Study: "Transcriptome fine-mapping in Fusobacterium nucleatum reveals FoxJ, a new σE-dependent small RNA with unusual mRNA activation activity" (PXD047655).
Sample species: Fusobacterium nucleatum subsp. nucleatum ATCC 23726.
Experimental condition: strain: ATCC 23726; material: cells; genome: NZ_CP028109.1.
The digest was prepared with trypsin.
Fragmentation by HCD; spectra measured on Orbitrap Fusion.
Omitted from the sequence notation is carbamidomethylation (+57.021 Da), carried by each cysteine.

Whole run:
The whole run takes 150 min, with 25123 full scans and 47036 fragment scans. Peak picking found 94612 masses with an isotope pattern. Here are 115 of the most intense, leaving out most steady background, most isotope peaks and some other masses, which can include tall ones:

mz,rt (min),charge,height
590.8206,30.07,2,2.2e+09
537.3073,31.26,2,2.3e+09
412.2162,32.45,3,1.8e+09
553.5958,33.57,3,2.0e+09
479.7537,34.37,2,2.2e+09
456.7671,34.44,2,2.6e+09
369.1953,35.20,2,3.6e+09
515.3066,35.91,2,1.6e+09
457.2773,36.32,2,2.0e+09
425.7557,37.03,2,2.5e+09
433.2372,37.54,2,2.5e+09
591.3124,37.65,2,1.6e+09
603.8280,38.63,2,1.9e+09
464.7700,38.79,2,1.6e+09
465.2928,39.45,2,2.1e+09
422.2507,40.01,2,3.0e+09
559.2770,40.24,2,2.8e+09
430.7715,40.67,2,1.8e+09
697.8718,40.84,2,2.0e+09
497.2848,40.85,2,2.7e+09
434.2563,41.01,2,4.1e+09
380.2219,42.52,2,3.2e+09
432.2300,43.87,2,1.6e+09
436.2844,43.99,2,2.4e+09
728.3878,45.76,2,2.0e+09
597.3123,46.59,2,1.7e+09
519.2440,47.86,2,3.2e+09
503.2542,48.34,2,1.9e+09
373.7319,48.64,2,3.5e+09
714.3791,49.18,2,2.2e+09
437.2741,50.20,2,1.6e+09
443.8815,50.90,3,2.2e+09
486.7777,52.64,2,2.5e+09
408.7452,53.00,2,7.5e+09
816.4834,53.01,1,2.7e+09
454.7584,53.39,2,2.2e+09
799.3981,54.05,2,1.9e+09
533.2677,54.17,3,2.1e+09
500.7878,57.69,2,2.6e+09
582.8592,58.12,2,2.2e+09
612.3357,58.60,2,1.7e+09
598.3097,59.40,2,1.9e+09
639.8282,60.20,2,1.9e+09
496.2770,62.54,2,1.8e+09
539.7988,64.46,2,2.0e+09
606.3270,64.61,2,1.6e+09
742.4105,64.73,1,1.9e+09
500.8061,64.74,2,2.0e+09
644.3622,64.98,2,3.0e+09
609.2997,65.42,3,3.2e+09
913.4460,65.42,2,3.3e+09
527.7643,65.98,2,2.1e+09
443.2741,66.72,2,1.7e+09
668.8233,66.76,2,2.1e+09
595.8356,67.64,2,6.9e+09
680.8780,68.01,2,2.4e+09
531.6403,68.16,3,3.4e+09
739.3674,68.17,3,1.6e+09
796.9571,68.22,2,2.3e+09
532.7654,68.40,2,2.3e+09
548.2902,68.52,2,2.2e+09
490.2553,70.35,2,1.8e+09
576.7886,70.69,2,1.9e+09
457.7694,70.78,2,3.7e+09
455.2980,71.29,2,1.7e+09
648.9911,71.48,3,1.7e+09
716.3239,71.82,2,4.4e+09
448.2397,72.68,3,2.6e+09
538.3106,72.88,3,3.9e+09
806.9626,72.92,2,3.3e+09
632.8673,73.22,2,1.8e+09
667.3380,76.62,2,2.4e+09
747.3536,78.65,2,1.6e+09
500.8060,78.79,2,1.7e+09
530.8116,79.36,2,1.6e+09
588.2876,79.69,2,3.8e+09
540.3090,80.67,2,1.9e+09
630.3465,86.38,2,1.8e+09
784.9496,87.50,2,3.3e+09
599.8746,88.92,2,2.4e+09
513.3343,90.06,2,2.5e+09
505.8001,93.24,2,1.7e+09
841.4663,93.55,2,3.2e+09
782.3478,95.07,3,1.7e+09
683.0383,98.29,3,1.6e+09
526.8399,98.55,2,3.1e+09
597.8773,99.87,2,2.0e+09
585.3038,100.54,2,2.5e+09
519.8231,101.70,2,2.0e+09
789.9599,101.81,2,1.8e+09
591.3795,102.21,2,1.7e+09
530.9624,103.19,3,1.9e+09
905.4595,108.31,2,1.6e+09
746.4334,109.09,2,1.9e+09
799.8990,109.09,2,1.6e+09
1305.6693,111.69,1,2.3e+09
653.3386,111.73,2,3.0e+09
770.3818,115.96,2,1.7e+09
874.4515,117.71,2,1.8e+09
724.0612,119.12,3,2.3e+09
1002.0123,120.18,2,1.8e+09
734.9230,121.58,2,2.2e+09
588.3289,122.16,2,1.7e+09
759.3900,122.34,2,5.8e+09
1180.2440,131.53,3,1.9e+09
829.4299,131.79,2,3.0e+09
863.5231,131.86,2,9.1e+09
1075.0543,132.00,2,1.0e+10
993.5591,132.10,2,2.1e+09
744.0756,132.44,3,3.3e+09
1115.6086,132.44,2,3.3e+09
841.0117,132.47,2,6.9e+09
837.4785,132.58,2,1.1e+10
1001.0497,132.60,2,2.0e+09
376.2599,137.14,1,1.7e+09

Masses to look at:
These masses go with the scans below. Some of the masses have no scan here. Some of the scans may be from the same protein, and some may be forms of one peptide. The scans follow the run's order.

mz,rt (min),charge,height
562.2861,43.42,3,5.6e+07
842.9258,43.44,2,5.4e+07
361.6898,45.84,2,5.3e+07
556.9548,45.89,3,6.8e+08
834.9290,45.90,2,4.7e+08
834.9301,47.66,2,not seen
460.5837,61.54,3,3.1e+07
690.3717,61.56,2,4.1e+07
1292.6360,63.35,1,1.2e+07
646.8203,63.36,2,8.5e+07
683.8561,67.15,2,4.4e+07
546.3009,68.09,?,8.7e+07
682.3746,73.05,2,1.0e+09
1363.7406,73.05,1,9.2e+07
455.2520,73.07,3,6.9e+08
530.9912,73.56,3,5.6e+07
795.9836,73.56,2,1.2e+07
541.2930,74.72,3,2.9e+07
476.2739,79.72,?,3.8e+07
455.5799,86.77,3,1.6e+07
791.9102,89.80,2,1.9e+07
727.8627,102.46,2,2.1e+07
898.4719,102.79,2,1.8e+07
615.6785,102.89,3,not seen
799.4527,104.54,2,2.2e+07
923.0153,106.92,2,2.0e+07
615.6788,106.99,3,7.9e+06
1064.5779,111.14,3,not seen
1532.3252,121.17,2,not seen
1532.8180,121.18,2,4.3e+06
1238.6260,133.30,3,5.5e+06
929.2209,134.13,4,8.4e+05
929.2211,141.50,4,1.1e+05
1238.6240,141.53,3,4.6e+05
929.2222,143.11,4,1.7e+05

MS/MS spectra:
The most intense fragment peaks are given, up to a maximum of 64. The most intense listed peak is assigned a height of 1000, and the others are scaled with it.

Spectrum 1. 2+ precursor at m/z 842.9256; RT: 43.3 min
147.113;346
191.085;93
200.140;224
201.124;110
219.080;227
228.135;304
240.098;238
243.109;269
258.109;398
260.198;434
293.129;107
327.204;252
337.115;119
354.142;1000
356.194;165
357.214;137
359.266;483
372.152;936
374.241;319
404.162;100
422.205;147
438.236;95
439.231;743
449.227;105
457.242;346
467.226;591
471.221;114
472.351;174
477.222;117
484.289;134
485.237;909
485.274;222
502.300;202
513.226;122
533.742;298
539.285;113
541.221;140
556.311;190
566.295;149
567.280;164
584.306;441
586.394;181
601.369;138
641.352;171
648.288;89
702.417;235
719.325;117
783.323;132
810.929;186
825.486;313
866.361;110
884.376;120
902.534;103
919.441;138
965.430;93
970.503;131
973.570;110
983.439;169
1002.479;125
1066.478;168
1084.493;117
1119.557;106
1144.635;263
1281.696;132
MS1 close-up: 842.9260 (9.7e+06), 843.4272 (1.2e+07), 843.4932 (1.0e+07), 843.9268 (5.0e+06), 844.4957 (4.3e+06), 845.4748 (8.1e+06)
Candidate: M[Oxidation]AGQHGNATVTVQNLK - 99%
What each peak is:
| m/z | ion |
|---|---|
| 147.113 | y1+ |
| 191.085 | a2+ |
| 219.080 | b2+ |
| 243.109 | internal GNA |
| 260.198 | y2+ |
| 356.194 | internal QNL |
| 357.214 | y3-NH3+ |
| 374.241 | y3+ |
| 404.162 | b4+ |
| 477.222 | b5-CH4SO+ |
| 484.289 | y4-H2O+ |
| 485.274 | y4-NH3+ |
| 502.300 | y4+ |
| 513.226 | a5+ |
| 533.742 | b11-H2O++ |
| 541.221 | b5+ |
| 601.369 | y5+ |
| 641.352 | y12++ |
| 648.288 | b7-CH4SO+ |
| 702.417 | y6+ |
| 719.325 | b8-CH4SO+ |
| 783.323 | b8+ |
| 810.929 | precursor-CH4SO++ |
| 866.361 | b9-H2O+ |
| 884.376 | b9+ |
| 902.534 | y8+ |
| 919.441 | b10-CH4SO+ |
| 965.430 | b10-H2O+ |
| 973.570 | y9+ |
| 983.439 | b10+ |
| 1066.478 | b11-H2O+ |
| 1084.493 | b11+ |
| 1119.557 | b12-CH4SO+ |
| 1144.635 | y11+ |
| 1281.696 | y12+ |

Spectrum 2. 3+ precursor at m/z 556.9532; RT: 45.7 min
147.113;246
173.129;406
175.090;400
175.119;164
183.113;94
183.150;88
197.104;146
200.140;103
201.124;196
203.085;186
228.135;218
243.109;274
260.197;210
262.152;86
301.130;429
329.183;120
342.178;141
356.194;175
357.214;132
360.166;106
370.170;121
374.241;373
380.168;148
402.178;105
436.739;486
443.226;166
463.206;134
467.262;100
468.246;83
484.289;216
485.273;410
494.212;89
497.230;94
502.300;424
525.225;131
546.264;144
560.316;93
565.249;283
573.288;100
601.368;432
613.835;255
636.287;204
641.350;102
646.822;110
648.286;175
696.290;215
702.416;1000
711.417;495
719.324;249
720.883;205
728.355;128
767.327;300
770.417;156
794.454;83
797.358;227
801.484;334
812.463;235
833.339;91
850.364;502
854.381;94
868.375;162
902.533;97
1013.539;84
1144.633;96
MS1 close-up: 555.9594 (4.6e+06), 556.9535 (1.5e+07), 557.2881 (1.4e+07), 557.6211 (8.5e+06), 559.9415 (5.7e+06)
Compared with scan 1, this peptide measures about 16.00 Da lighter. Recurring here: scan 1's y2+, y3+, y4+, y5+, y6+, y8+, y11+ and y12++. Shifted by that mass: scan 1's b2+ to 203.085, b5+ to 525.225, b8+ to 767.327, b9+ to 868.375.
Candidate: MAGQHGNATVTVQNLK - 99%
What each peak is:
| m/z | ion |
|---|---|
| 147.113 | y1+ |
| 173.129 | internal TV-CO |
| 175.090 | a2+ |
| 183.113 | internal TV-H2O |
| 200.140 | internal VQ-CO |
| 201.124 | internal TV |
| 203.085 | b2+ |
| 228.135 | internal VQ |
| 243.109 | internal QN |
| 260.197 | y2+ |
| 329.183 | internal TVQ |
| 342.178 | internal VQN |
| 356.194 | internal QNL |
| 357.214 | y3-NH3+ |
| 374.241 | y3+ |
| 380.168 | internal GQHG |
| 443.226 | internal TVQN |
| 484.289 | y4-H2O+ |
| 485.273 | y4-NH3+ |
| 497.230 | a5+ |
| 502.300 | y4+ |
| 525.225 | b5+ |
| 601.368 | y5+ |
| 641.350 | y12++ |
| 696.290 | b7+ |
| 702.416 | y6+ |
| 767.327 | b8+ |
| 801.484 | y7+ |
| 850.364 | b9-H2O+ |
| 868.375 | b9+ |
| 902.533 | y8+ |
| 1144.633 | y11+ |

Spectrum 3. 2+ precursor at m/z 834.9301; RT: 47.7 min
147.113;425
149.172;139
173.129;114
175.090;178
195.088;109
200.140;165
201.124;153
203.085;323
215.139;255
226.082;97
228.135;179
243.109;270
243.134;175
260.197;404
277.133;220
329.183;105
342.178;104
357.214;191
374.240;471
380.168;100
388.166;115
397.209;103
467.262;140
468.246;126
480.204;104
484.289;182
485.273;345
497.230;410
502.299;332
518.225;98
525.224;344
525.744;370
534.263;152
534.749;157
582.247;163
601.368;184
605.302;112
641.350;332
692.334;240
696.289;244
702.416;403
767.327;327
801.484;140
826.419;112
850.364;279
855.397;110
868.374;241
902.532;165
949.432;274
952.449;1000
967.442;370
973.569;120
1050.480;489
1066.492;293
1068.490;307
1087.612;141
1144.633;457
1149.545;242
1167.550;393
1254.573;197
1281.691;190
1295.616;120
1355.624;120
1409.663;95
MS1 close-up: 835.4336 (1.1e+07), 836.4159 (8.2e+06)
Same neutral mass as scan 2, in a different charge state, but 2 min later. Recurring here: that scan's y3+, y4+, y5+, y6+, y7+, y8+, y11+ and y12++.
Candidate: MAGQHGNATVTVQNLK - 99%
What each peak is:
| m/z | ion |
|---|---|
| 147.113 | y1+ |
| 173.129 | internal TV-CO |
| 175.090 | a2+ |
| 195.088 | internal HG |
| 200.140 | internal VQ-CO |
| 201.124 | internal TV |
| 203.085 | b2+ |
| 228.135 | internal VQ |
| 243.109 | internal QN |
| 260.197 | y2+ |
| 329.183 | internal TVQ |
| 342.178 | internal VQN |
| 357.214 | y3-NH3+ |
| 374.240 | y3+ |
| 380.168 | internal GQHG |
| 388.166 | b4+ |
| 484.289 | y4-H2O+ |
| 485.273 | y4-NH3+ |
| 497.230 | a5+ |
| 502.299 | y4+ |
| 525.224 | b5+ |
| 525.744 | b11-H2O++ |
| 534.749 | b11++ |
| 582.247 | b6+ |
| 601.368 | y5+ |
| 641.350 | y12++ |
| 696.289 | b7+ |
| 702.416 | y6+ |
| 767.327 | b8+ |
| 801.484 | y7+ |
| 826.419 | precursor-NH3++ |
| 850.364 | b9-H2O+ |
| 868.374 | b9+ |
| 902.532 | y8+ |
| 949.432 | b10-H2O+ |
| 967.442 | b10+ |
| 973.569 | y9+ |
| 1050.480 | b11-H2O+ |
| 1068.490 | b11+ |
| 1087.612 | y10+ |
| 1144.633 | y11+ |
| 1149.545 | b12-H2O+ |
| 1167.550 | b12+ |
| 1281.691 | y12+ |
| 1295.616 | b13+ |
| 1409.663 | b14+ |
Another precursor seems to contribute: ELATSTNPYSASSNAR (2+, m/z 834.89): b2+ 243.134, y5+ 534.263, y6+ 605.302, y7+ 692.334, y8+ 855.397, y9+ 952.449, y10+ 1066.492, y12+ 1254.573, y13+ 1355.624

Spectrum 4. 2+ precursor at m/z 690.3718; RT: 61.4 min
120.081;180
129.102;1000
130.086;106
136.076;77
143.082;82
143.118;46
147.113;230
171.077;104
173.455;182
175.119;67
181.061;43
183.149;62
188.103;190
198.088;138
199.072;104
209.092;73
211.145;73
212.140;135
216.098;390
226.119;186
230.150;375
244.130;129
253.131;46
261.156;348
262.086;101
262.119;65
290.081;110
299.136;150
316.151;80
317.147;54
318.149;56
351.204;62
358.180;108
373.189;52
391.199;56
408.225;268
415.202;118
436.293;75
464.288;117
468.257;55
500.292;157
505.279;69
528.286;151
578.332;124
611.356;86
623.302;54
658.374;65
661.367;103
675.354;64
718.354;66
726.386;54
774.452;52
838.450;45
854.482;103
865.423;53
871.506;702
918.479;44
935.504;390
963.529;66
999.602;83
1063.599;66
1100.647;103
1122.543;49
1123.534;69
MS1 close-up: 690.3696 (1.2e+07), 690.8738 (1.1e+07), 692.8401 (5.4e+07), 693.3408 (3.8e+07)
Candidate: NTTKPLM[Oxidation]GIFNK - 99%
What each peak is:
| m/z | ion |
|---|---|
| 120.081 | F immonium |
| 129.102 | y1-H2O+ |
| 130.086 | y1-NH3+ |
| 147.113 | y1+ |
| 188.103 | a2+ |
| 198.088 | b2-H2O+ |
| 199.072 | b2-NH3+ |
| 216.098 | b2+ |
| 244.130 | y2-NH3+ |
| 261.156 | y2+ |
| 299.136 | b3-H2O+ |
| 317.147 | b3+ |
| 318.149 | internal LM[Oxidation]G |
| 358.180 | internal PLM[Oxidation] |
| 391.199 | y3-NH3+ |
| 408.225 | y3+ |
| 415.202 | internal PLM[Oxidation]G |
| 468.257 | y8++ |
| 528.286 | internal PLM[Oxidation]GI |
| 578.332 | y5+ |
| 658.374 | precursor-CH4SO++ |
| 661.367 | y6-CH4SO+ |
| 675.354 | internal PLM[Oxidation]GIF |
| 774.452 | y7-CH4SO+ |
| 838.450 | y7+ |
| 871.506 | y8-CH4SO+ |
| 918.479 | y8-NH3+ |
| 935.504 | y8+ |
| 999.602 | y9-CH4SO+ |
| 1063.599 | y9+ |
| 1100.647 | y10-CH4SO+ |

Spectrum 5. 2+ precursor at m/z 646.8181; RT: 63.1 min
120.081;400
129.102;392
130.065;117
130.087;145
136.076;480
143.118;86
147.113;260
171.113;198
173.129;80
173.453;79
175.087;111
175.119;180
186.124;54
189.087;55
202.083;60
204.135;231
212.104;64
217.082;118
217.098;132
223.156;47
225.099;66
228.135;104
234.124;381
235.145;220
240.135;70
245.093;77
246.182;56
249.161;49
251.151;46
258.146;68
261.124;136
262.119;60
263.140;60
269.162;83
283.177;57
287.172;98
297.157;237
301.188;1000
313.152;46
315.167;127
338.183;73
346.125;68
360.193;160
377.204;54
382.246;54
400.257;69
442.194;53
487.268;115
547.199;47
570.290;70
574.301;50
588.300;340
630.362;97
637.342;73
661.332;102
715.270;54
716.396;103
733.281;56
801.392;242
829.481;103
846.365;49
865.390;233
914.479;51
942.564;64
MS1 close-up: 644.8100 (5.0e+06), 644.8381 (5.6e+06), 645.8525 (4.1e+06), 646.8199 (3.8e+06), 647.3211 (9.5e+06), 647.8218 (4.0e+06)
Candidate: LGGSIGM[Oxidation]SSWPGK - 99%
What each peak is:
| m/z | ion |
|---|---|
| 129.102 | y1-H2O+ |
| 130.087 | y1-NH3+ |
| 143.118 | a2+ |
| 147.113 | y1+ |
| 171.113 | b2+ |
| 186.124 | y2-H2O+ |
| 202.083 | internal GGS |
| 204.135 | y2+ |
| 228.135 | b3+ |
| 240.135 | internal GSI-H2O |
| 258.146 | internal GSI |
| 283.177 | y3-H2O+ |
| 287.172 | a4+ |
| 297.157 | b4-H2O+ |
| 301.188 | y3+ |
| 315.167 | b4+ |
| 487.268 | y4+ |
| 574.301 | y5+ |
| 661.332 | y6+ |
| 801.392 | y8-CH4SO+ |
| 865.390 | y8+ |
| 914.479 | y9-CH4SO+ |
Another precursor seems to contribute: NFSEEYSHIIKPNTEK (3+, m/z 645.99): b2+ 262.119, y3+ 377.204, y5+ 588.300, y6+ 716.396, y7+ 829.481, y8+ 942.564

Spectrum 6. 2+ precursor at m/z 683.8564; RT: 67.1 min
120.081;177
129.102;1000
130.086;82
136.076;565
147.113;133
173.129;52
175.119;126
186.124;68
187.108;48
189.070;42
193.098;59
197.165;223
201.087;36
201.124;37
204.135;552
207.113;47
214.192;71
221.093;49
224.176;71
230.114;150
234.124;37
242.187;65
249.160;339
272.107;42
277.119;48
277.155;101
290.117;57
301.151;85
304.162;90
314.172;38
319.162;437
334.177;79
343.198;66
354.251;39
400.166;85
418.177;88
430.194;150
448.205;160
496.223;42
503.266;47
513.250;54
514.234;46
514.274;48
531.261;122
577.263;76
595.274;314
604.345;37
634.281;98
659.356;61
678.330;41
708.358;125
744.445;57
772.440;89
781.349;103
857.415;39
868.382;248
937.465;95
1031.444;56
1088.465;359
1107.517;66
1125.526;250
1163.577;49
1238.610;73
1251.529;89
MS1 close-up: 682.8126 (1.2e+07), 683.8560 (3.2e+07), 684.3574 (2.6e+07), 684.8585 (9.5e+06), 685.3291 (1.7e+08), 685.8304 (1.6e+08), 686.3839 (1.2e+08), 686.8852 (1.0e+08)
Candidate: KIGMTQIFEDGK - 99%
What each peak is:
| m/z | ion |
|---|---|
| 120.081 | F immonium |
| 129.102 | y1-H2O+ |
| 130.086 | y1-NH3+ |
| 147.113 | y1+ |
| 186.124 | y2-H2O+ |
| 187.108 | y2-NH3+ |
| 204.135 | y2+ |
| 214.192 | a2+ |
| 224.176 | b2-H2O+ |
| 242.187 | b2+ |
| 272.107 | internal GMT-H2O |
| 290.117 | internal GMT |
| 301.151 | y3-H2O+ |
| 319.162 | y3+ |
| 343.198 | internal TQI |
| 418.177 | internal GMTQ |
| 430.194 | y4-H2O+ |
| 448.205 | y4+ |
| 514.274 | b5-NH3+ |
| 577.263 | y5-H2O+ |
| 595.274 | y5+ |
| 659.356 | b6+ |
| 708.358 | y6+ |
| 744.445 | a7+ |
| 772.440 | b7+ |
| 937.465 | y8+ |
| 1107.517 | y10-H2O+ |
| 1125.526 | y10+ |
| 1163.577 | b10+ |
| 1238.610 | y11+ |

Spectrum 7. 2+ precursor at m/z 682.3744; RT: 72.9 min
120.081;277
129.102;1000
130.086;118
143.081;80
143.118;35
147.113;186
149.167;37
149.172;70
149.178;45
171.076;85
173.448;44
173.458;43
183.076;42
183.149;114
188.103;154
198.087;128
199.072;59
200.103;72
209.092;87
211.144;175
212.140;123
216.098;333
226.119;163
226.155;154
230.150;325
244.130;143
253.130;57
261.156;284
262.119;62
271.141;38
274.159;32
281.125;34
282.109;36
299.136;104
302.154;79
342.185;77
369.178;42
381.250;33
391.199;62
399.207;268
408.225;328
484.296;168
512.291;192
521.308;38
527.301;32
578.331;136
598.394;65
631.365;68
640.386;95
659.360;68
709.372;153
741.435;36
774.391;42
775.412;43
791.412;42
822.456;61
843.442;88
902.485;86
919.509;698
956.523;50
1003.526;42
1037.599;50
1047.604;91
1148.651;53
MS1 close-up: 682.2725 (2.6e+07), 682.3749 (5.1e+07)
Against scan 4, this peptide measures about 15.99 Da lighter. Recurring here: scan 4's b2+, y1+, y2+, y3+ and y5+. Shifted by that mass: that scan's y7+ to 822.456, y8+ to 919.509, y9+ to 1047.604.
Candidate: NTTKPLMGIFNK - 99%
What each peak is:
| m/z | ion |
|---|---|
| 120.081 | F immonium |
| 129.102 | y1-H2O+ |
| 130.086 | y1-NH3+ |
| 147.113 | y1+ |
| 183.149 | internal PL-CO |
| 188.103 | a2+ |
| 198.087 | b2-H2O+ |
| 199.072 | b2-NH3+ |
| 211.144 | internal PL |
| 212.140 | internal TK-H2O |
| 216.098 | b2+ |
| 226.155 | internal KP |
| 230.150 | internal TK |
| 244.130 | y2-NH3+ |
| 261.156 | y2+ |
| 262.119 | internal FN |
| 299.136 | b3-H2O+ |
| 302.154 | internal LMG |
| 342.185 | internal PLM |
| 391.199 | y3-NH3+ |
| 399.207 | internal PLMG |
| 408.225 | y3+ |
| 512.291 | internal PLMGI |
| 521.308 | y4+ |
| 578.331 | y5+ |
| 659.360 | internal PLMGIF |
| 709.372 | y6+ |
| 822.456 | y7+ |
| 843.442 | b8+ |
| 902.485 | y8-NH3+ |
| 919.509 | y8+ |
| 956.523 | b9+ |
| 1047.604 | y9+ |
| 1148.651 | y10+ |

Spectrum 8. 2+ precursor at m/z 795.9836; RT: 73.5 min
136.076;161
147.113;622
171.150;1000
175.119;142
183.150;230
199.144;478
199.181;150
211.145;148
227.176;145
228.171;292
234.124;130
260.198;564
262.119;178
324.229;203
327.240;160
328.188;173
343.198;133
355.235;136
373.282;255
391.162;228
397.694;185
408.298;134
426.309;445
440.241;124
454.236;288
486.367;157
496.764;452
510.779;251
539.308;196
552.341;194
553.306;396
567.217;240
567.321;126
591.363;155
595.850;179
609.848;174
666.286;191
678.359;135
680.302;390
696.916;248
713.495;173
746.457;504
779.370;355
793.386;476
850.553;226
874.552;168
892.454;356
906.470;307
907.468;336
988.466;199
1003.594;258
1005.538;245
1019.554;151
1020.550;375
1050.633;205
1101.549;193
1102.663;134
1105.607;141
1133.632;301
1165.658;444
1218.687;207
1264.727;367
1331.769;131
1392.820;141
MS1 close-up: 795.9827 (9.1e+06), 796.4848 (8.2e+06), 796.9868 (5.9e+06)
Candidate: VVKVDAEHNLLLIK - 99%
What each peak is:
| m/z | ion |
|---|---|
| 147.113 | y1+ |
| 171.150 | a2+ |
| 199.144 | b2+ |
| 199.181 | internal LL-CO |
| 227.176 | internal LL |
| 228.171 | internal VK |
| 260.198 | y2+ |
| 327.240 | b3+ |
| 343.198 | internal KVD |
| 373.282 | y3+ |
| 408.298 | b4-H2O+ |
| 426.309 | b4+ |
| 486.367 | y4+ |
| 496.764 | b9++ |
| 553.306 | b10++ |
| 609.848 | b11++ |
| 696.916 | y12++ |
| 713.495 | y6+ |
| 746.457 | y13++ |
| 850.553 | y7+ |
| 1050.633 | y9+ |
| 1105.607 | b10+ |
| 1165.658 | y10+ |
| 1218.687 | b11+ |
| 1264.727 | y11+ |
| 1331.769 | b12+ |
| 1392.820 | y12+ |

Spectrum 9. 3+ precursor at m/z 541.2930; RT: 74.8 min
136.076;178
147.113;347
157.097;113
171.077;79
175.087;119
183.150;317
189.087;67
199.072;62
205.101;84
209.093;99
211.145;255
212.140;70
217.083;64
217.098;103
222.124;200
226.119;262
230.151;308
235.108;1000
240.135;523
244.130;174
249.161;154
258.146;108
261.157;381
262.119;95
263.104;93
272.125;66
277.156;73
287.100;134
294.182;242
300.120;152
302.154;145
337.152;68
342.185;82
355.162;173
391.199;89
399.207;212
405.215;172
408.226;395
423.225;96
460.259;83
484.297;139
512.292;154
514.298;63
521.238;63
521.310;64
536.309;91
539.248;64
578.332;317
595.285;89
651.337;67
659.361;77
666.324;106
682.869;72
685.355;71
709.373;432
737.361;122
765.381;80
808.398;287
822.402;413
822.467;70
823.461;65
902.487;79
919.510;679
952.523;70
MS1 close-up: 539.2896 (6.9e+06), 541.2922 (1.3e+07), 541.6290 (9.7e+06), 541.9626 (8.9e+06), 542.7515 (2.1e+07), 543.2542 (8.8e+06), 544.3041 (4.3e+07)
Relative to scan 7, the neutral mass is about 258.12 Da heavier. The peaks in common include scan 7's y1+, y2+, y3+, y4+, y5+, y6+ and y8+.
Candidate: EKN[Deamidated]TTKPLMGIFNK - 95%
What each peak is:
| m/z | ion |
|---|---|
| 147.113 | y1+ |
| 230.151 | a2+ |
| 240.135 | b2-H2O+ |
| 244.130 | y2-NH3+ |
| 258.146 | b2+ |
| 261.157 | y2+ |
| 302.154 | internal LMG |
| 342.185 | internal PLM |
| 355.162 | b3-H2O+ |
| 391.199 | y3-NH3+ |
| 399.207 | internal PLMG |
| 408.226 | y3+ |
| 460.259 | y8++ |
| 512.292 | internal PLMGI |
| 521.310 | y4+ |
| 578.332 | y5+ |
| 659.361 | internal PLMGIF |
| 682.869 | y12++ |
| 685.355 | b6-H2O+ |
| 709.373 | y6+ |
| 902.487 | y8-NH3+ |
| 919.510 | y8+ |

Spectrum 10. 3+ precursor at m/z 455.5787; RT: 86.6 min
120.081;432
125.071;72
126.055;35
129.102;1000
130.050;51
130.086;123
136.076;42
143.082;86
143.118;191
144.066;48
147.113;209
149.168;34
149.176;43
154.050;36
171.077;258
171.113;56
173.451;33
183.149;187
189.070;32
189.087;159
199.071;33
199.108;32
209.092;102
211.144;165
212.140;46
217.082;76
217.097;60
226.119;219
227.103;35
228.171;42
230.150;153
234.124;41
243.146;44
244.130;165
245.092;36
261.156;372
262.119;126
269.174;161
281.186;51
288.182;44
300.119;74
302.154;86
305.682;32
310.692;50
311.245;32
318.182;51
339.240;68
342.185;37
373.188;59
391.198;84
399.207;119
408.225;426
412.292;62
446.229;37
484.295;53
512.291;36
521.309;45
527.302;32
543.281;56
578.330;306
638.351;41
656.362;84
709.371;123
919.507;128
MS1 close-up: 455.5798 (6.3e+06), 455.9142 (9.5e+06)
Compared with scan 7, the neutral mass is about 0.98 Da heavier. Recurring here: scan 7's y1+, y2+, y3+, y4+, y5+, y6+ and y8+. Moved by the same mass: scan 7's b2+ to 217.082.
Candidate: N[Deamidated]TTKPLMGIFNK - 98%
What each peak is:
| m/z | ion |
|---|---|
| 120.081 | F immonium |
| 129.102 | y1-H2O+ |
| 130.086 | y1-NH3+ |
| 143.118 | internal GI-CO |
| 147.113 | y1+ |
| 171.113 | internal GI |
| 183.149 | internal PL-CO |
| 189.070 | internal MG |
| 189.087 | a2+ |
| 199.071 | b2-H2O+ |
| 211.144 | internal PL |
| 212.140 | internal TK-H2O |
| 217.082 | b2+ |
| 230.150 | internal TK |
| 234.124 | internal FN-CO |
| 243.146 | y2-H2O+ |
| 244.130 | y2-NH3+ |
| 261.156 | y2+ |
| 262.119 | internal FN |
| 300.119 | b3-H2O+ |
| 302.154 | internal LMG |
| 318.182 | internal GIF |
| 339.240 | internal KPL |
| 342.185 | internal PLM |
| 391.198 | y3-NH3+ |
| 399.207 | internal PLMG |
| 408.225 | y3+ |
| 446.229 | b4+ |
| 512.291 | internal PLMGI |
| 521.309 | y4+ |
| 543.281 | b5+ |
| 578.330 | y5+ |
| 638.351 | b6-H2O+ |
| 656.362 | b6+ |
| 709.371 | y6+ |
| 919.507 | y8+ |

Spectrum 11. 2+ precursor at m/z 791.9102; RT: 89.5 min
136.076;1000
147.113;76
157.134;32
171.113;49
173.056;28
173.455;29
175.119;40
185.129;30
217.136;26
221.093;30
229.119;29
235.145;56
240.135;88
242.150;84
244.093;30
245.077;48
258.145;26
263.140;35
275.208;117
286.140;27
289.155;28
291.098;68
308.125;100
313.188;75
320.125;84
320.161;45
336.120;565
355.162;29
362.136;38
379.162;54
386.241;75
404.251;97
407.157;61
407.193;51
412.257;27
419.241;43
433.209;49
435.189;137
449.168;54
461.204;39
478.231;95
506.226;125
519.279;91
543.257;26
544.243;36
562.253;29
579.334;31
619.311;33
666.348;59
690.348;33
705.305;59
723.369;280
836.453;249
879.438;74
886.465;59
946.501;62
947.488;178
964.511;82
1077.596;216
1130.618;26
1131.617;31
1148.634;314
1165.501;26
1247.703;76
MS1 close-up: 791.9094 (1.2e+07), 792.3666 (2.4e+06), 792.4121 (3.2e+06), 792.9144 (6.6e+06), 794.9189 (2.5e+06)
Candidate: DGYVALQLGFDEKK - 99%
What each peak is:
| m/z | ion |
|---|---|
| 136.076 | Y immonium |
| 147.113 | y1+ |
| 157.134 | internal AL-CO |
| 171.113 | internal VA |
| 173.056 | b2+ |
| 185.129 | internal AL |
| 221.093 | internal GY |
| 235.145 | internal YV-CO |
| 240.135 | internal EK-H2O |
| 242.150 | internal LQ |
| 245.077 | internal DE |
| 258.145 | internal EK |
| 263.140 | internal YV |
| 275.208 | y2+ |
| 308.125 | a3+ |
| 313.188 | internal ALQ |
| 320.125 | internal GFD |
| 320.161 | internal GYV |
| 336.120 | b3+ |
| 386.241 | y3-H2O+ |
| 404.251 | y3+ |
| 407.193 | a4+ |
| 412.257 | internal VALQ |
| 433.209 | internal LGFD |
| 435.189 | b4+ |
| 449.168 | internal GFDE |
| 478.231 | a5+ |
| 506.226 | b5+ |
| 519.279 | y4+ |
| 619.311 | b6+ |
| 666.348 | y5+ |
| 723.369 | y6+ |
| 836.453 | y7+ |
| 946.501 | y8-H2O+ |
| 947.488 | y8-NH3+ |
| 964.511 | y8+ |
| 1077.596 | y9+ |
| 1130.618 | y10-H2O+ |
| 1131.617 | y10-NH3+ |
| 1148.634 | y10+ |
| 1247.703 | y11+ |

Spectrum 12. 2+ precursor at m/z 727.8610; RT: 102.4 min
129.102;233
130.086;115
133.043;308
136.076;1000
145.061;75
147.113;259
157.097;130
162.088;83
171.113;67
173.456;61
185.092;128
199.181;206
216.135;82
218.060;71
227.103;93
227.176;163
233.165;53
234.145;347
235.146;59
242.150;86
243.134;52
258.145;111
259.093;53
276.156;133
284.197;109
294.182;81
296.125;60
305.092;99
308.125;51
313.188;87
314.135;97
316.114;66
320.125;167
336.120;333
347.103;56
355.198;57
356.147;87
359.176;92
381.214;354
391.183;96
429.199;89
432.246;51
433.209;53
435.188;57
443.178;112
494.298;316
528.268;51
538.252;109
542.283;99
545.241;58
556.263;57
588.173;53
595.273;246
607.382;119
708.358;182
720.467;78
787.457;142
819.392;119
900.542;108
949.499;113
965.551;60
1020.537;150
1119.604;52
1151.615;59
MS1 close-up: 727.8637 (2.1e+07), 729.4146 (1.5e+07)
Against scan 11, this peptide measures about 128.10 Da lighter. The peaks in common include that scan's b3+, b4+ and y1+. Moved by the same mass: that scan's y3+ to 276.156 (y2+ here), y4+ to 391.183 (y3+ here), y5+ to 538.252 (y4+ here), y6+ to 595.273 (y5+ here), y7+ to 708.358 (y6+ here).
Candidate: DGYVALQLGFDEK - 99%
What each peak is:
| m/z | ion |
|---|---|
| 129.102 | y1-H2O+ |
| 130.086 | y1-NH3+ |
| 136.076 | Y immonium |
| 145.061 | a2+ |
| 147.113 | y1+ |
| 258.145 | y2-H2O+ |
| 276.156 | y2+ |
| 284.197 | internal VAL |
| 308.125 | a3+ |
| 313.188 | internal ALQ |
| 320.125 | internal GFD |
| 336.120 | b3+ |
| 391.183 | y3+ |
| 433.209 | internal LGFD |
| 435.188 | b4+ |
| 538.252 | y4+ |
| 595.273 | y5+ |
| 708.358 | y6+ |
| 819.392 | y7-NH3+ |
| 949.499 | y8+ |
| 1020.537 | y9+ |
| 1119.604 | y10+ |

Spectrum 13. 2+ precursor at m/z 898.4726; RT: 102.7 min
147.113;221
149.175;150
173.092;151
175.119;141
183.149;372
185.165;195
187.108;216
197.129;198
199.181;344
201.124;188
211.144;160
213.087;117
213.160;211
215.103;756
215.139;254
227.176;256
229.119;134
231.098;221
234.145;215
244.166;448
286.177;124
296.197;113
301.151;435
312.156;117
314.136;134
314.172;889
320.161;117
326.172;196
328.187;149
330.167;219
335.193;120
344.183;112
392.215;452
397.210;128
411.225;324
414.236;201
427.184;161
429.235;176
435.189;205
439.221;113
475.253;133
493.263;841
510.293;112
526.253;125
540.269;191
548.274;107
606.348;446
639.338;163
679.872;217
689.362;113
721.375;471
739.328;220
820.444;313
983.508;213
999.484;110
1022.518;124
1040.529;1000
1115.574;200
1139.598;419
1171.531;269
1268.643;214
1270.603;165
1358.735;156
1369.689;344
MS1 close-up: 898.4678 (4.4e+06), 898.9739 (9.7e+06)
Candidate: VDVLTEVGYVDITGTSK - 99%
What each peak is:
| m/z | ion |
|---|---|
| 147.113 | y1+ |
| 185.165 | internal VL-CO |
| 187.108 | a2+ |
| 197.129 | internal LT-H2O |
| 201.124 | internal EV-CO |
| 213.087 | internal TE-H2O |
| 213.160 | internal VL |
| 215.103 | b2+ |
| 215.139 | internal LT |
| 229.119 | internal EV |
| 231.098 | internal TE |
| 234.145 | y2+ |
| 286.177 | a3+ |
| 312.156 | internal TEV-H2O |
| 314.172 | b3+ |
| 320.161 | internal VGY |
| 326.172 | internal LTE-H2O |
| 328.187 | internal DVL |
| 330.167 | internal TEV |
| 335.193 | y3+ |
| 344.183 | internal LTE |
| 392.215 | y4+ |
| 429.235 | internal DVLT |
| 435.189 | internal GYVD |
| 475.253 | y5-H2O+ |
| 493.263 | y5+ |
| 510.293 | b5-H2O+ |
| 606.348 | y6+ |
| 639.338 | b6-H2O+ |
| 721.375 | y7+ |
| 820.444 | y8+ |
| 983.508 | y9+ |
| 1022.518 | y10-H2O+ |
| 1040.529 | y10+ |
| 1139.598 | y11+ |
| 1268.643 | y12+ |
| 1369.689 | y13+ |
Another precursor seems to contribute: TAQILVGDFLGNEYEK (2+, m/z 898.96): b2+ 173.092, b3+ 301.151, b4+ 414.236, y3+ 439.221, y6+ 739.328, y8+ 999.484, y10+ 1171.531, y11+ 1270.603

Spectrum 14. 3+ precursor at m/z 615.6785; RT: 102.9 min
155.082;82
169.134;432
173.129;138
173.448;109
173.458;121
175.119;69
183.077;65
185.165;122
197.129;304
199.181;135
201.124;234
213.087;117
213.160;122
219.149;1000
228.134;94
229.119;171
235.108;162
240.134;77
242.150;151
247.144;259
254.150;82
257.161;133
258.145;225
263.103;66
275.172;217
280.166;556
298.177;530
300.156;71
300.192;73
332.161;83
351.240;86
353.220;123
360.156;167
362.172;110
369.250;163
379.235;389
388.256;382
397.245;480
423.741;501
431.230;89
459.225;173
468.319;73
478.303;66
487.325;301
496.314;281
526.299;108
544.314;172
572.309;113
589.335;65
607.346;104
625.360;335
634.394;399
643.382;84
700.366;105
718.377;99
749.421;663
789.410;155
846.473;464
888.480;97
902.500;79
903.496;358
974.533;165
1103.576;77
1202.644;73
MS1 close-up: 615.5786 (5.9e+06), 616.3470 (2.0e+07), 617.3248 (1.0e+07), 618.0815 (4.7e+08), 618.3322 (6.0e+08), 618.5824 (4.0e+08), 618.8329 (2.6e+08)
Candidate: FVPVTVVEAGPN[Deamidated]FVLQK - 99%
What each peak is:
| m/z | ion |
|---|---|
| 155.082 | internal GP |
| 169.134 | internal VP-CO |
| 173.129 | internal VT-CO |
| 185.165 | internal VL-CO |
| 197.129 | internal VP |
| 201.124 | internal VT |
| 213.087 | internal PN[Deamidated] |
| 213.160 | internal VL |
| 219.149 | a2+ |
| 229.119 | internal VE |
| 235.108 | internal N[Deamidated]F-CO |
| 242.150 | internal LQ |
| 247.144 | b2+ |
| 257.161 | y2-H2O+ |
| 258.145 | y2-NH3+ |
| 263.103 | internal N[Deamidated]F |
| 275.172 | y2+ |
| 280.166 | internal PVT-H2O |
| 298.177 | internal PVT |
| 300.156 | internal VEA |
| 300.192 | internal VTV |
| 360.156 | internal PN[Deamidated]F |
| 362.172 | internal N[Deamidated]FV |
| 388.256 | y3+ |
| 397.245 | internal VPVT |
| 423.741 | y7++ |
| 459.225 | internal PN[Deamidated]FV |
| 487.325 | y4+ |
| 496.314 | internal PVTVV |
| 526.299 | b5-H2O+ |
| 544.314 | b5+ |
| 572.309 | internal PN[Deamidated]FVL |
| 625.360 | internal PVTVVE |
| 634.394 | y5+ |
| 643.382 | b6+ |
| 700.366 | internal PN[Deamidated]FVLQ |
| 749.421 | y6+ |
| 846.473 | y7+ |
| 903.496 | y8+ |
| 974.533 | y9+ |
| 1103.576 | y10+ |
| 1202.644 | y11+ |

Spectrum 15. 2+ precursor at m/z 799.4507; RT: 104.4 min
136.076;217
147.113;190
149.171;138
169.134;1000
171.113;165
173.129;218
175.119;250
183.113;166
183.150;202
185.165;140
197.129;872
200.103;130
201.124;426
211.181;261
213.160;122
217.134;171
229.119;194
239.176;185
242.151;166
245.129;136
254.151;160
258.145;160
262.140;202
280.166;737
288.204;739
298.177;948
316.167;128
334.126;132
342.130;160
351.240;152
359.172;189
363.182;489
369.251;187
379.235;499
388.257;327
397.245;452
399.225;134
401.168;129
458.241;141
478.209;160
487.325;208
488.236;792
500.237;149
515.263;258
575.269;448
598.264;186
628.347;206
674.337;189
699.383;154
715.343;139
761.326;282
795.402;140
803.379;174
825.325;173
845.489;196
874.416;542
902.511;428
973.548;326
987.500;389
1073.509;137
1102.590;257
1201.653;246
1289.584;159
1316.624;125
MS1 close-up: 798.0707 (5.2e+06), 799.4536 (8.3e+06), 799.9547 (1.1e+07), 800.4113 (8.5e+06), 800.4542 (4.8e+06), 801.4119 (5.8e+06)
Candidate: PVTVVEAGPNFVLQK - 99%
What each peak is:
| m/z | ion |
|---|---|
| 147.113 | y1+ |
| 169.134 | a2+ |
| 197.129 | b2+ |
| 258.145 | y2-NH3+ |
| 280.166 | b3-H2O+ |
| 298.177 | b3+ |
| 359.172 | internal PNF |
| 369.251 | a4+ |
| 379.235 | b4-H2O+ |
| 388.257 | y3+ |
| 397.245 | b4+ |
| 399.225 | internal VVEA |
| 458.241 | internal PNFV |
| 487.325 | y4+ |
| 699.383 | internal PNFVLQ |
| 845.489 | y7+ |
| 902.511 | y8+ |
| 973.548 | y9+ |
| 1102.590 | y10+ |
| 1201.653 | y11+ |

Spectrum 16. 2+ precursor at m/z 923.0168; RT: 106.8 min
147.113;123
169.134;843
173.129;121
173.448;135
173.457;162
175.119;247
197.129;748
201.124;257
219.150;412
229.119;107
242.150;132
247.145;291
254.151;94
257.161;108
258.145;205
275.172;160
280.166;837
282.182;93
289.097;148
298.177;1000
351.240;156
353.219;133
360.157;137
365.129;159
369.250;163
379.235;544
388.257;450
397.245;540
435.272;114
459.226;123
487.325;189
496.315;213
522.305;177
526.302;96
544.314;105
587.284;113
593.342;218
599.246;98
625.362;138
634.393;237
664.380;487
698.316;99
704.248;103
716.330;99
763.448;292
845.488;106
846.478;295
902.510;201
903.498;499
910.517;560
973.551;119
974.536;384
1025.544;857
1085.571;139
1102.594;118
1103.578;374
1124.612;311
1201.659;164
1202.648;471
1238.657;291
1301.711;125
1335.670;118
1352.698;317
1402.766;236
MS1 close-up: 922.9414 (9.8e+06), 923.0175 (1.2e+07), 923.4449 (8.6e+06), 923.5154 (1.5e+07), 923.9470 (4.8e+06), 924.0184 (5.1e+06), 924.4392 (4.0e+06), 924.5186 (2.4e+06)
Same neutral mass as scan 14, at another charge, but 4 min later. Shared peaks include that scan's y3+, y4+, y5+, y7+, y8+, y9+, y10+ and y11+.
Candidate: FVPVTVVEAGPN[Deamidated]FVLQK - 95%
What each peak is:
| m/z | ion |
|---|---|
| 147.113 | y1+ |
| 219.150 | a2+ |
| 247.145 | b2+ |
| 257.161 | y2-H2O+ |
| 258.145 | y2-NH3+ |
| 275.172 | y2+ |
| 280.166 | internal PVT-H2O |
| 298.177 | internal PVT |
| 360.157 | internal PN[Deamidated]F |
| 388.257 | y3+ |
| 397.245 | internal VPVT |
| 459.226 | internal PN[Deamidated]FV |
| 487.325 | y4+ |
| 496.315 | internal PVTVV |
| 526.302 | b5-H2O+ |
| 544.314 | b5+ |
| 625.362 | internal PVTVVE |
| 634.393 | y5+ |
| 846.478 | y7+ |
| 903.498 | y8+ |
| 974.536 | y9+ |
| 1085.571 | y10-H2O+ |
| 1103.578 | y10+ |
| 1202.648 | y11+ |
| 1301.711 | y12+ |
| 1402.766 | y13+ |

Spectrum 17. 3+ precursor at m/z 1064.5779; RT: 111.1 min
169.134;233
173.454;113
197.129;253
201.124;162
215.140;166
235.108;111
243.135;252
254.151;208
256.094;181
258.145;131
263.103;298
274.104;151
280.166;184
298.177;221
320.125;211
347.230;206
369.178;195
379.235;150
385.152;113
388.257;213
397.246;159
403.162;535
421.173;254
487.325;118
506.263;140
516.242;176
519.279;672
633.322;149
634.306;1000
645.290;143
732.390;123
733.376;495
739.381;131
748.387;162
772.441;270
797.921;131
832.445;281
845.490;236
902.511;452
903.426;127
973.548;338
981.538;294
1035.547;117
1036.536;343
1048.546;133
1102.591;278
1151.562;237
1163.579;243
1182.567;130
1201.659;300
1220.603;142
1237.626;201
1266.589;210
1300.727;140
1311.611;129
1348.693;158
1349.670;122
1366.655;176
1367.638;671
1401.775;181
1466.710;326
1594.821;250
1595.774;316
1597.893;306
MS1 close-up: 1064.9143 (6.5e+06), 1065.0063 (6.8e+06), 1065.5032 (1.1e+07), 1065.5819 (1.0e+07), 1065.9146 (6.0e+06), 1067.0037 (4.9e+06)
Relative to scan 15, the neutral mass is about 1593.83 Da heavier. Recurring here: scan 15's y3+, y4+, y7+, y8+, y9+, y10+ and y11+.
Candidate: KIGMTQIFEDGKFVPVTVVEAGPNFVLQK - 99%
What each peak is:
| m/z | ion |
|---|---|
| 258.145 | y2-NH3+ |
| 280.166 | internal PVT-H2O |
| 298.177 | internal PVT |
| 388.257 | y3+ |
| 397.246 | internal VPVT |
| 487.325 | y4+ |
| 739.381 | b13-H2O++ |
| 748.387 | b13++ |
| 772.441 | b7+ |
| 797.921 | b14++ |
| 845.490 | y7+ |
| 902.511 | y8+ |
| 973.548 | y9+ |
| 1048.546 | b9+ |
| 1102.591 | y10+ |
| 1163.579 | b10+ |
| 1201.659 | y11+ |
| 1220.603 | b11+ |
| 1300.727 | y12+ |
| 1348.693 | b12+ |
| 1401.775 | y13+ |
| 1594.821 | b14+ |
| 1597.893 | y15+ |

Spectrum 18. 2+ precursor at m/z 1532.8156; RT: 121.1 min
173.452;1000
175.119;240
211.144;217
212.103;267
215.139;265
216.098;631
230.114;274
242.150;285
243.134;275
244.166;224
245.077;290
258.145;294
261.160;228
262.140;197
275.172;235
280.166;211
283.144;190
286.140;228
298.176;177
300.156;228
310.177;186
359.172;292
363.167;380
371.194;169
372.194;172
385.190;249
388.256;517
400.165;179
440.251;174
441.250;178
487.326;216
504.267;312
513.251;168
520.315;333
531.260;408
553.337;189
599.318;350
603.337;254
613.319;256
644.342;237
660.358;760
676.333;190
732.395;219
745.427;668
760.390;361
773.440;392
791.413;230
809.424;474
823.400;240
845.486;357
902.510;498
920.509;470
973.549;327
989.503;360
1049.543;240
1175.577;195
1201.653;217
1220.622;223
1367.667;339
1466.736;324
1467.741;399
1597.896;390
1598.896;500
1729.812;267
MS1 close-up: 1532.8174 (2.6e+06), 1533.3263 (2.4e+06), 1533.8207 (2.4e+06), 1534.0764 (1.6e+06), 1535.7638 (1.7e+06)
Candidate: IGMTQIFEDGKFVPVTVVEAGPNFVLQK as its M+1 isotope - 90%
What each peak is:
| m/z | ion |
|---|---|
| 258.145 | y2-NH3+ |
| 275.172 | y2+ |
| 280.166 | internal PVT-H2O |
| 298.176 | internal PVT |
| 300.156 | internal VEA |
| 359.172 | internal PNF |
| 385.190 | b4-H2O+ |
| 388.256 | y3+ |
| 487.326 | y4+ |
| 513.251 | b5-H2O+ |
| 531.260 | b5+ |
| 644.342 | b6+ |
| 791.413 | b7+ |
| 845.486 | y7+ |
| 902.510 | y8+ |
| 973.549 | y9+ |
| 1201.653 | y11+ |
| 1367.667 | b12+ |
| 1466.736 | b13+ |
| 1467.741 | b13+ isotope |
| 1597.896 | y15+ |
| 1598.896 | y15+ isotope |

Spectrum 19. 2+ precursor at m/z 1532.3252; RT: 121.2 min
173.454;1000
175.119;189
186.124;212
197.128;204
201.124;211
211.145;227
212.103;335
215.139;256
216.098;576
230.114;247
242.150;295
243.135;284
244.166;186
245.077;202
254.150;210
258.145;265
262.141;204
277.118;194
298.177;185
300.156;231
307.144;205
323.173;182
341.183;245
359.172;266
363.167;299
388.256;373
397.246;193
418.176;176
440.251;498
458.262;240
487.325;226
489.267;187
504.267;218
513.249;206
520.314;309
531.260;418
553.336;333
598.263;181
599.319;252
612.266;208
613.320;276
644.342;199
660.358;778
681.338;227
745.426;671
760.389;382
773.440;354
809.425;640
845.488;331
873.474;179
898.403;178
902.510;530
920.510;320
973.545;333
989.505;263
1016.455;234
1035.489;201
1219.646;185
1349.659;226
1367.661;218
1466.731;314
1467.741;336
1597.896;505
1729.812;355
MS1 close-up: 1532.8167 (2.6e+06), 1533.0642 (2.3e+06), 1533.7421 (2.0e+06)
Relative to scan 17, this peptide measures about 128.08 Da lighter. The peaks in common include scan 17's y3+, y4+, y7+, y8+, y9+ and y15+. Moved by the same mass: scan 17's b10+ to 1035.489 (b9+ here), b14+ to 1466.731 (b13+ here).
Candidate: IGMTQIFEDGKFVPVTVVEAGPNFVLQK - 90%
What each peak is:
| m/z | ion |
|---|---|
| 258.145 | y2-NH3+ |
| 298.177 | internal PVT |
| 300.156 | internal VEA |
| 359.172 | internal PNF |
| 388.256 | y3+ |
| 397.246 | internal VPVT |
| 418.176 | internal GMTQ |
| 487.325 | y4+ |
| 513.249 | b5-H2O+ |
| 531.260 | b5+ |
| 644.342 | b6+ |
| 845.488 | y7+ |
| 902.510 | y8+ |
| 973.545 | y9+ |
| 1035.489 | b9+ |
| 1349.659 | b12-H2O+ |
| 1367.661 | b12+ |
| 1466.731 | b13+ |
| 1467.741 | b13+ isotope |
| 1597.896 | y15+ |

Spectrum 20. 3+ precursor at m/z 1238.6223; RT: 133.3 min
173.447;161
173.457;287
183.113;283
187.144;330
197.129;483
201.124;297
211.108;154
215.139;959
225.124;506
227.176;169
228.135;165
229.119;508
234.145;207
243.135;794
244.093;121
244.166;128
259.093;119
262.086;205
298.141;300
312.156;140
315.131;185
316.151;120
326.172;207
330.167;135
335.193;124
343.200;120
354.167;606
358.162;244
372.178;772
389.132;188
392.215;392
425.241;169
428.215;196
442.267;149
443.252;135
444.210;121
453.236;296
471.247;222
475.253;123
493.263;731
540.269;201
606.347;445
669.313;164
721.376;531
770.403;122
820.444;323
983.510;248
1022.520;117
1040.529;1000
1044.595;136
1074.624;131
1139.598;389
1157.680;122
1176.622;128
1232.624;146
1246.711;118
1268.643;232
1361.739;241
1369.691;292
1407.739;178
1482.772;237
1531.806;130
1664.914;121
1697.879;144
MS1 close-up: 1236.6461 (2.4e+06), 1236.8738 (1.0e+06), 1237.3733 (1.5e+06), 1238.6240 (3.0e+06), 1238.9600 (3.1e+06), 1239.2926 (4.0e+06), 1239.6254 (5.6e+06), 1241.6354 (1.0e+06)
Compared with scan 13, this peptide measures about 1917.91 Da heavier. Recurring here: scan 13's y6+, y7+, y8+, y9+, y10+, y11+, y12+ and y13+.
Candidate: ELEVESVDGYELGQEIKVDVLTEVGYVDITGTSK - 90%
What each peak is:
| m/z | ion |
|---|---|
| 201.124 | internal EV-CO |
| 211.108 | internal EV-H2O |
| 215.139 | a2+ |
| 225.124 | b2-H2O+ |
| 229.119 | internal EV |
| 234.145 | y2+ |
| 243.135 | b2+ |
| 298.141 | internal VES-H2O |
| 312.156 | internal TEV-H2O |
| 315.131 | internal GQE |
| 316.151 | internal VES |
| 330.167 | internal TEV |
| 335.193 | y3+ |
| 343.200 | internal KVD |
| 354.167 | b3-H2O+ |
| 358.162 | internal EVE |
| 372.178 | b3+ |
| 392.215 | y4+ |
| 428.215 | internal ELGQ |
| 442.267 | internal KVDV |
| 443.252 | a4+ |
| 453.236 | b4-H2O+ |
| 471.247 | b4+ |
| 475.253 | y5-H2O+ |
| 493.263 | y5+ |
| 606.347 | y6+ |
| 669.313 | b6-H2O+ |
| 721.376 | y7+ |
| 820.444 | y8+ |
| 983.510 | y9+ |
| 1022.520 | y10-H2O+ |
| 1040.529 | y10+ |
| 1139.598 | y11+ |
| 1232.624 | precursor-H2O+++ |
| 1268.643 | y12+ |
| 1369.691 | y13+ |
| 1482.772 | y14+ |

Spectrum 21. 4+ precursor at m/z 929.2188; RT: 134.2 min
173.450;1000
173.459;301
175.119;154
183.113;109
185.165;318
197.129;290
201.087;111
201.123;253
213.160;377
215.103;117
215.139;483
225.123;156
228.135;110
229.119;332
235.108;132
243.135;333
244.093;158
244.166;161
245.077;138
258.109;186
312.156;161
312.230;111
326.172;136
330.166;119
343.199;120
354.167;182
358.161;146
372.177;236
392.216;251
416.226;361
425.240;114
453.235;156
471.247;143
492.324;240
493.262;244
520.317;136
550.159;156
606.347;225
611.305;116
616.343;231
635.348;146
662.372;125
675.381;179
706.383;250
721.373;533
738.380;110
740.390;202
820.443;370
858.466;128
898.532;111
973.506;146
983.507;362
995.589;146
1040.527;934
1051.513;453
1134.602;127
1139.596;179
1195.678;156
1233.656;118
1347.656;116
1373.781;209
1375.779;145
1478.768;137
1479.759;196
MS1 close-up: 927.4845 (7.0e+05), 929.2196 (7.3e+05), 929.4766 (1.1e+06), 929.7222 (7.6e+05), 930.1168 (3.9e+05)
Same neutral mass as scan 20, at another charge. Recurring here: that scan's y4+, y5+, y6+, y7+, y8+, y9+, y10+ and y11+.
Candidate: ELEVESVDGYELGQEIKVDVLTEVGYVDITGTSK - 90%
What each peak is:
| m/z | ion |
|---|---|
| 215.139 | a2+ |
| 225.123 | b2-H2O+ |
| 243.135 | b2+ |
| 312.156 | internal TEV-H2O |
| 330.166 | internal TEV |
| 343.199 | internal KVD |
| 354.167 | b3-H2O+ |
| 358.161 | internal EVE |
| 372.177 | b3+ |
| 392.216 | y4+ |
| 453.235 | b4-H2O+ |
| 471.247 | b4+ |
| 493.262 | y5+ |
| 606.347 | y6+ |
| 721.373 | y7+ |
| 820.443 | y8+ |
| 983.507 | y9+ |
| 1040.527 | y10+ |
| 1139.596 | y11+ |

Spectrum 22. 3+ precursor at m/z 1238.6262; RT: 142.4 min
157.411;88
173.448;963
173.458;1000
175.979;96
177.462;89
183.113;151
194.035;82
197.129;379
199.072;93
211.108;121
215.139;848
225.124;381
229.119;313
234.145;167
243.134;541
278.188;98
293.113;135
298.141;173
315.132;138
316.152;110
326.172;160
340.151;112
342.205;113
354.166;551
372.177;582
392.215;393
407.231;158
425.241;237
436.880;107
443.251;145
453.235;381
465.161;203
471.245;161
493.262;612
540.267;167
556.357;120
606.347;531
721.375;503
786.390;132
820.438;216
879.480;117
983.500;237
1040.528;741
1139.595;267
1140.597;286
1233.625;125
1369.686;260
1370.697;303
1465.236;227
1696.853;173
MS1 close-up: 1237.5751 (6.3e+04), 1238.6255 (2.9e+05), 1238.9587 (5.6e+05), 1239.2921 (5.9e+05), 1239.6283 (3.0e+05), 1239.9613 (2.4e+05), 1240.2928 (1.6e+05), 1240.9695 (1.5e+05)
The same neutral mass as scan 21, in a different charge state, but 8 min later. The peaks in common include that scan's y4+, y5+, y6+, y7+, y8+, y9+, y10+ and y11+.
Candidate: ELEVESVDGYELGQEIKVDVLTEVGYVDITGTSK - 90%
What each peak is:
| m/z | ion |
|---|---|
| 211.108 | internal EV-H2O |
| 215.139 | a2+ |
| 225.124 | b2-H2O+ |
| 229.119 | internal EV |
| 234.145 | y2+ |
| 243.134 | b2+ |
| 293.113 | internal YE |
| 298.141 | internal VES-H2O |
| 315.132 | internal GQE |
| 316.152 | internal VES |
| 342.205 | internal LEV |
| 354.166 | b3-H2O+ |
| 372.177 | b3+ |
| 392.215 | y4+ |
| 443.251 | a4+ |
| 453.235 | b4-H2O+ |
| 465.161 | internal DGYE |
| 471.245 | b4+ |
| 493.262 | y5+ |
| 606.347 | y6+ |
| 721.375 | y7+ |
| 786.390 | b7+ |
| 820.438 | y8+ |
| 983.500 | y9+ |
| 1040.528 | y10+ |
| 1139.595 | y11+ |
| 1140.597 | y11+ isotope |
| 1369.686 | y13+ |
| 1370.697 | y13+ isotope |
| 1696.853 | y16+ |

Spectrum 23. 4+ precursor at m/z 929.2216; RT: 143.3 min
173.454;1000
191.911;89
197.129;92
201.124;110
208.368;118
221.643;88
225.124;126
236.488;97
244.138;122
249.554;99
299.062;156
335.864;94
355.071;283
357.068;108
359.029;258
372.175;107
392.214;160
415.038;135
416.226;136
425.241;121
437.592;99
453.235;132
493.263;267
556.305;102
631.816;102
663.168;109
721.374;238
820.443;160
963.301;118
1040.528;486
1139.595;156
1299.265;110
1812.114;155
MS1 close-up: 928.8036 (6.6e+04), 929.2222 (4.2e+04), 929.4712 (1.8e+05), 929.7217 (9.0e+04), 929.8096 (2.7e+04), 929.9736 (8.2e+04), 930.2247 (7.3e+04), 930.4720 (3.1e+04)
Same neutral mass as scan 22, at another charge. Recurring here: that scan's b3+, y4+, y5+, y7+, y8+, y10+ and y11+.
Candidate: ELEVESVDGYELGQEIKVDVLTEVGYVDITGTSK - 60%
What each peak is:
| m/z | ion |
|---|---|
| 225.124 | b2-H2O+ |
| 372.175 | b3+ |
| 392.214 | y4+ |
| 453.235 | b4-H2O+ |
| 493.263 | y5+ |
| 721.374 | y7+ |
| 820.443 | y8+ |
| 1040.528 | y10+ |
| 1139.595 | y11+ |

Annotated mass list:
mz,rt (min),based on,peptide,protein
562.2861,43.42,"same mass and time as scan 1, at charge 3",M[Oxidation]AGQHGNATVTVQNLK,rplC
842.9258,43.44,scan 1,M[Oxidation]AGQHGNATVTVQNLK,rplC
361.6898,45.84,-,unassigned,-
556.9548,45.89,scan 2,MAGQHGNATVTVQNLK,rplC
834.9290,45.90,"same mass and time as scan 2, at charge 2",MAGQHGNATVTVQNLK,rplC
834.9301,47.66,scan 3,MAGQHGNATVTVQNLK,rplC
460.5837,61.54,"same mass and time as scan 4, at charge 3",NTTKPLM[Oxidation]GIFNK,rplC
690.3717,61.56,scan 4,NTTKPLM[Oxidation]GIFNK,rplC
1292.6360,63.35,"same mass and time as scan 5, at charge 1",LGGSIGM[Oxidation]SSWPGK,rplC
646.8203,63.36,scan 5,LGGSIGM[Oxidation]SSWPGK,rplC
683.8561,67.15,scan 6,KIGMTQIFEDGK,rplC
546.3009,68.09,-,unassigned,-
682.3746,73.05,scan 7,NTTKPLMGIFNK,rplC
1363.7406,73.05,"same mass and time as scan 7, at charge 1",NTTKPLMGIFNK,rplC
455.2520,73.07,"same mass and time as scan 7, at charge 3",NTTKPLMGIFNK,rplC
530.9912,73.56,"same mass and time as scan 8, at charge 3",VVKVDAEHNLLLIK,rplC
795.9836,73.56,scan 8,VVKVDAEHNLLLIK,rplC
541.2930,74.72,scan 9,EKN[Deamidated]TTKPLMGIFNK,rplC
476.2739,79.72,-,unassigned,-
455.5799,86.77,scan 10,N[Deamidated]TTKPLMGIFNK,rplC
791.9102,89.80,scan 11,DGYVALQLGFDEKK,rplC
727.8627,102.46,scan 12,DGYVALQLGFDEK,rplC
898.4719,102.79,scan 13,VDVLTEVGYVDITGTSK,rplC
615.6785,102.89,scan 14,FVPVTVVEAGPN[Deamidated]FVLQK,rplC
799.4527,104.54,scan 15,PVTVVEAGPNFVLQK,rplC
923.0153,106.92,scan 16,FVPVTVVEAGPN[Deamidated]FVLQK,rplC
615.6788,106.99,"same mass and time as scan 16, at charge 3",FVPVTVVEAGPN[Deamidated]FVLQK,rplC
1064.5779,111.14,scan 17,KIGMTQIFEDGKFVPVTVVEAGPNFVLQK,rplC
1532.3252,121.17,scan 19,IGMTQIFEDGKFVPVTVVEAGPNFVLQK,rplC
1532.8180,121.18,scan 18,IGMTQIFEDGKFVPVTVVEAGPNFVLQK as its M+1 isotope,rplC
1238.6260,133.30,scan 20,ELEVESVDGYELGQEIKVDVLTEVGYVDITGTSK,rplC
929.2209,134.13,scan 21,ELEVESVDGYELGQEIKVDVLTEVGYVDITGTSK,rplC
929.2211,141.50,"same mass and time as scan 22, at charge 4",ELEVESVDGYELGQEIKVDVLTEVGYVDITGTSK,rplC
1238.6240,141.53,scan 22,ELEVESVDGYELGQEIKVDVLTEVGYVDITGTSK,rplC
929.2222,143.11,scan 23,ELEVESVDGYELGQEIKVDVLTEVGYVDITGTSK (uncertain),"rplC, if the peptide is right"

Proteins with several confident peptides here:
- Scans 1, 2, 3, 4, 5, 6, 7, 8, 9, 10, 11, 12, 13, 14, 15, 16, 17, 18, 19, 20, 21 and 22: 14 peptides of Large ribosomal subunit protein uL3 (rplC, Q8RIF5). These scans cover residues 8-36, 42-69, 80-113, 141-153 and 160-189 of its 211 residues. Scan 23 may belong here too.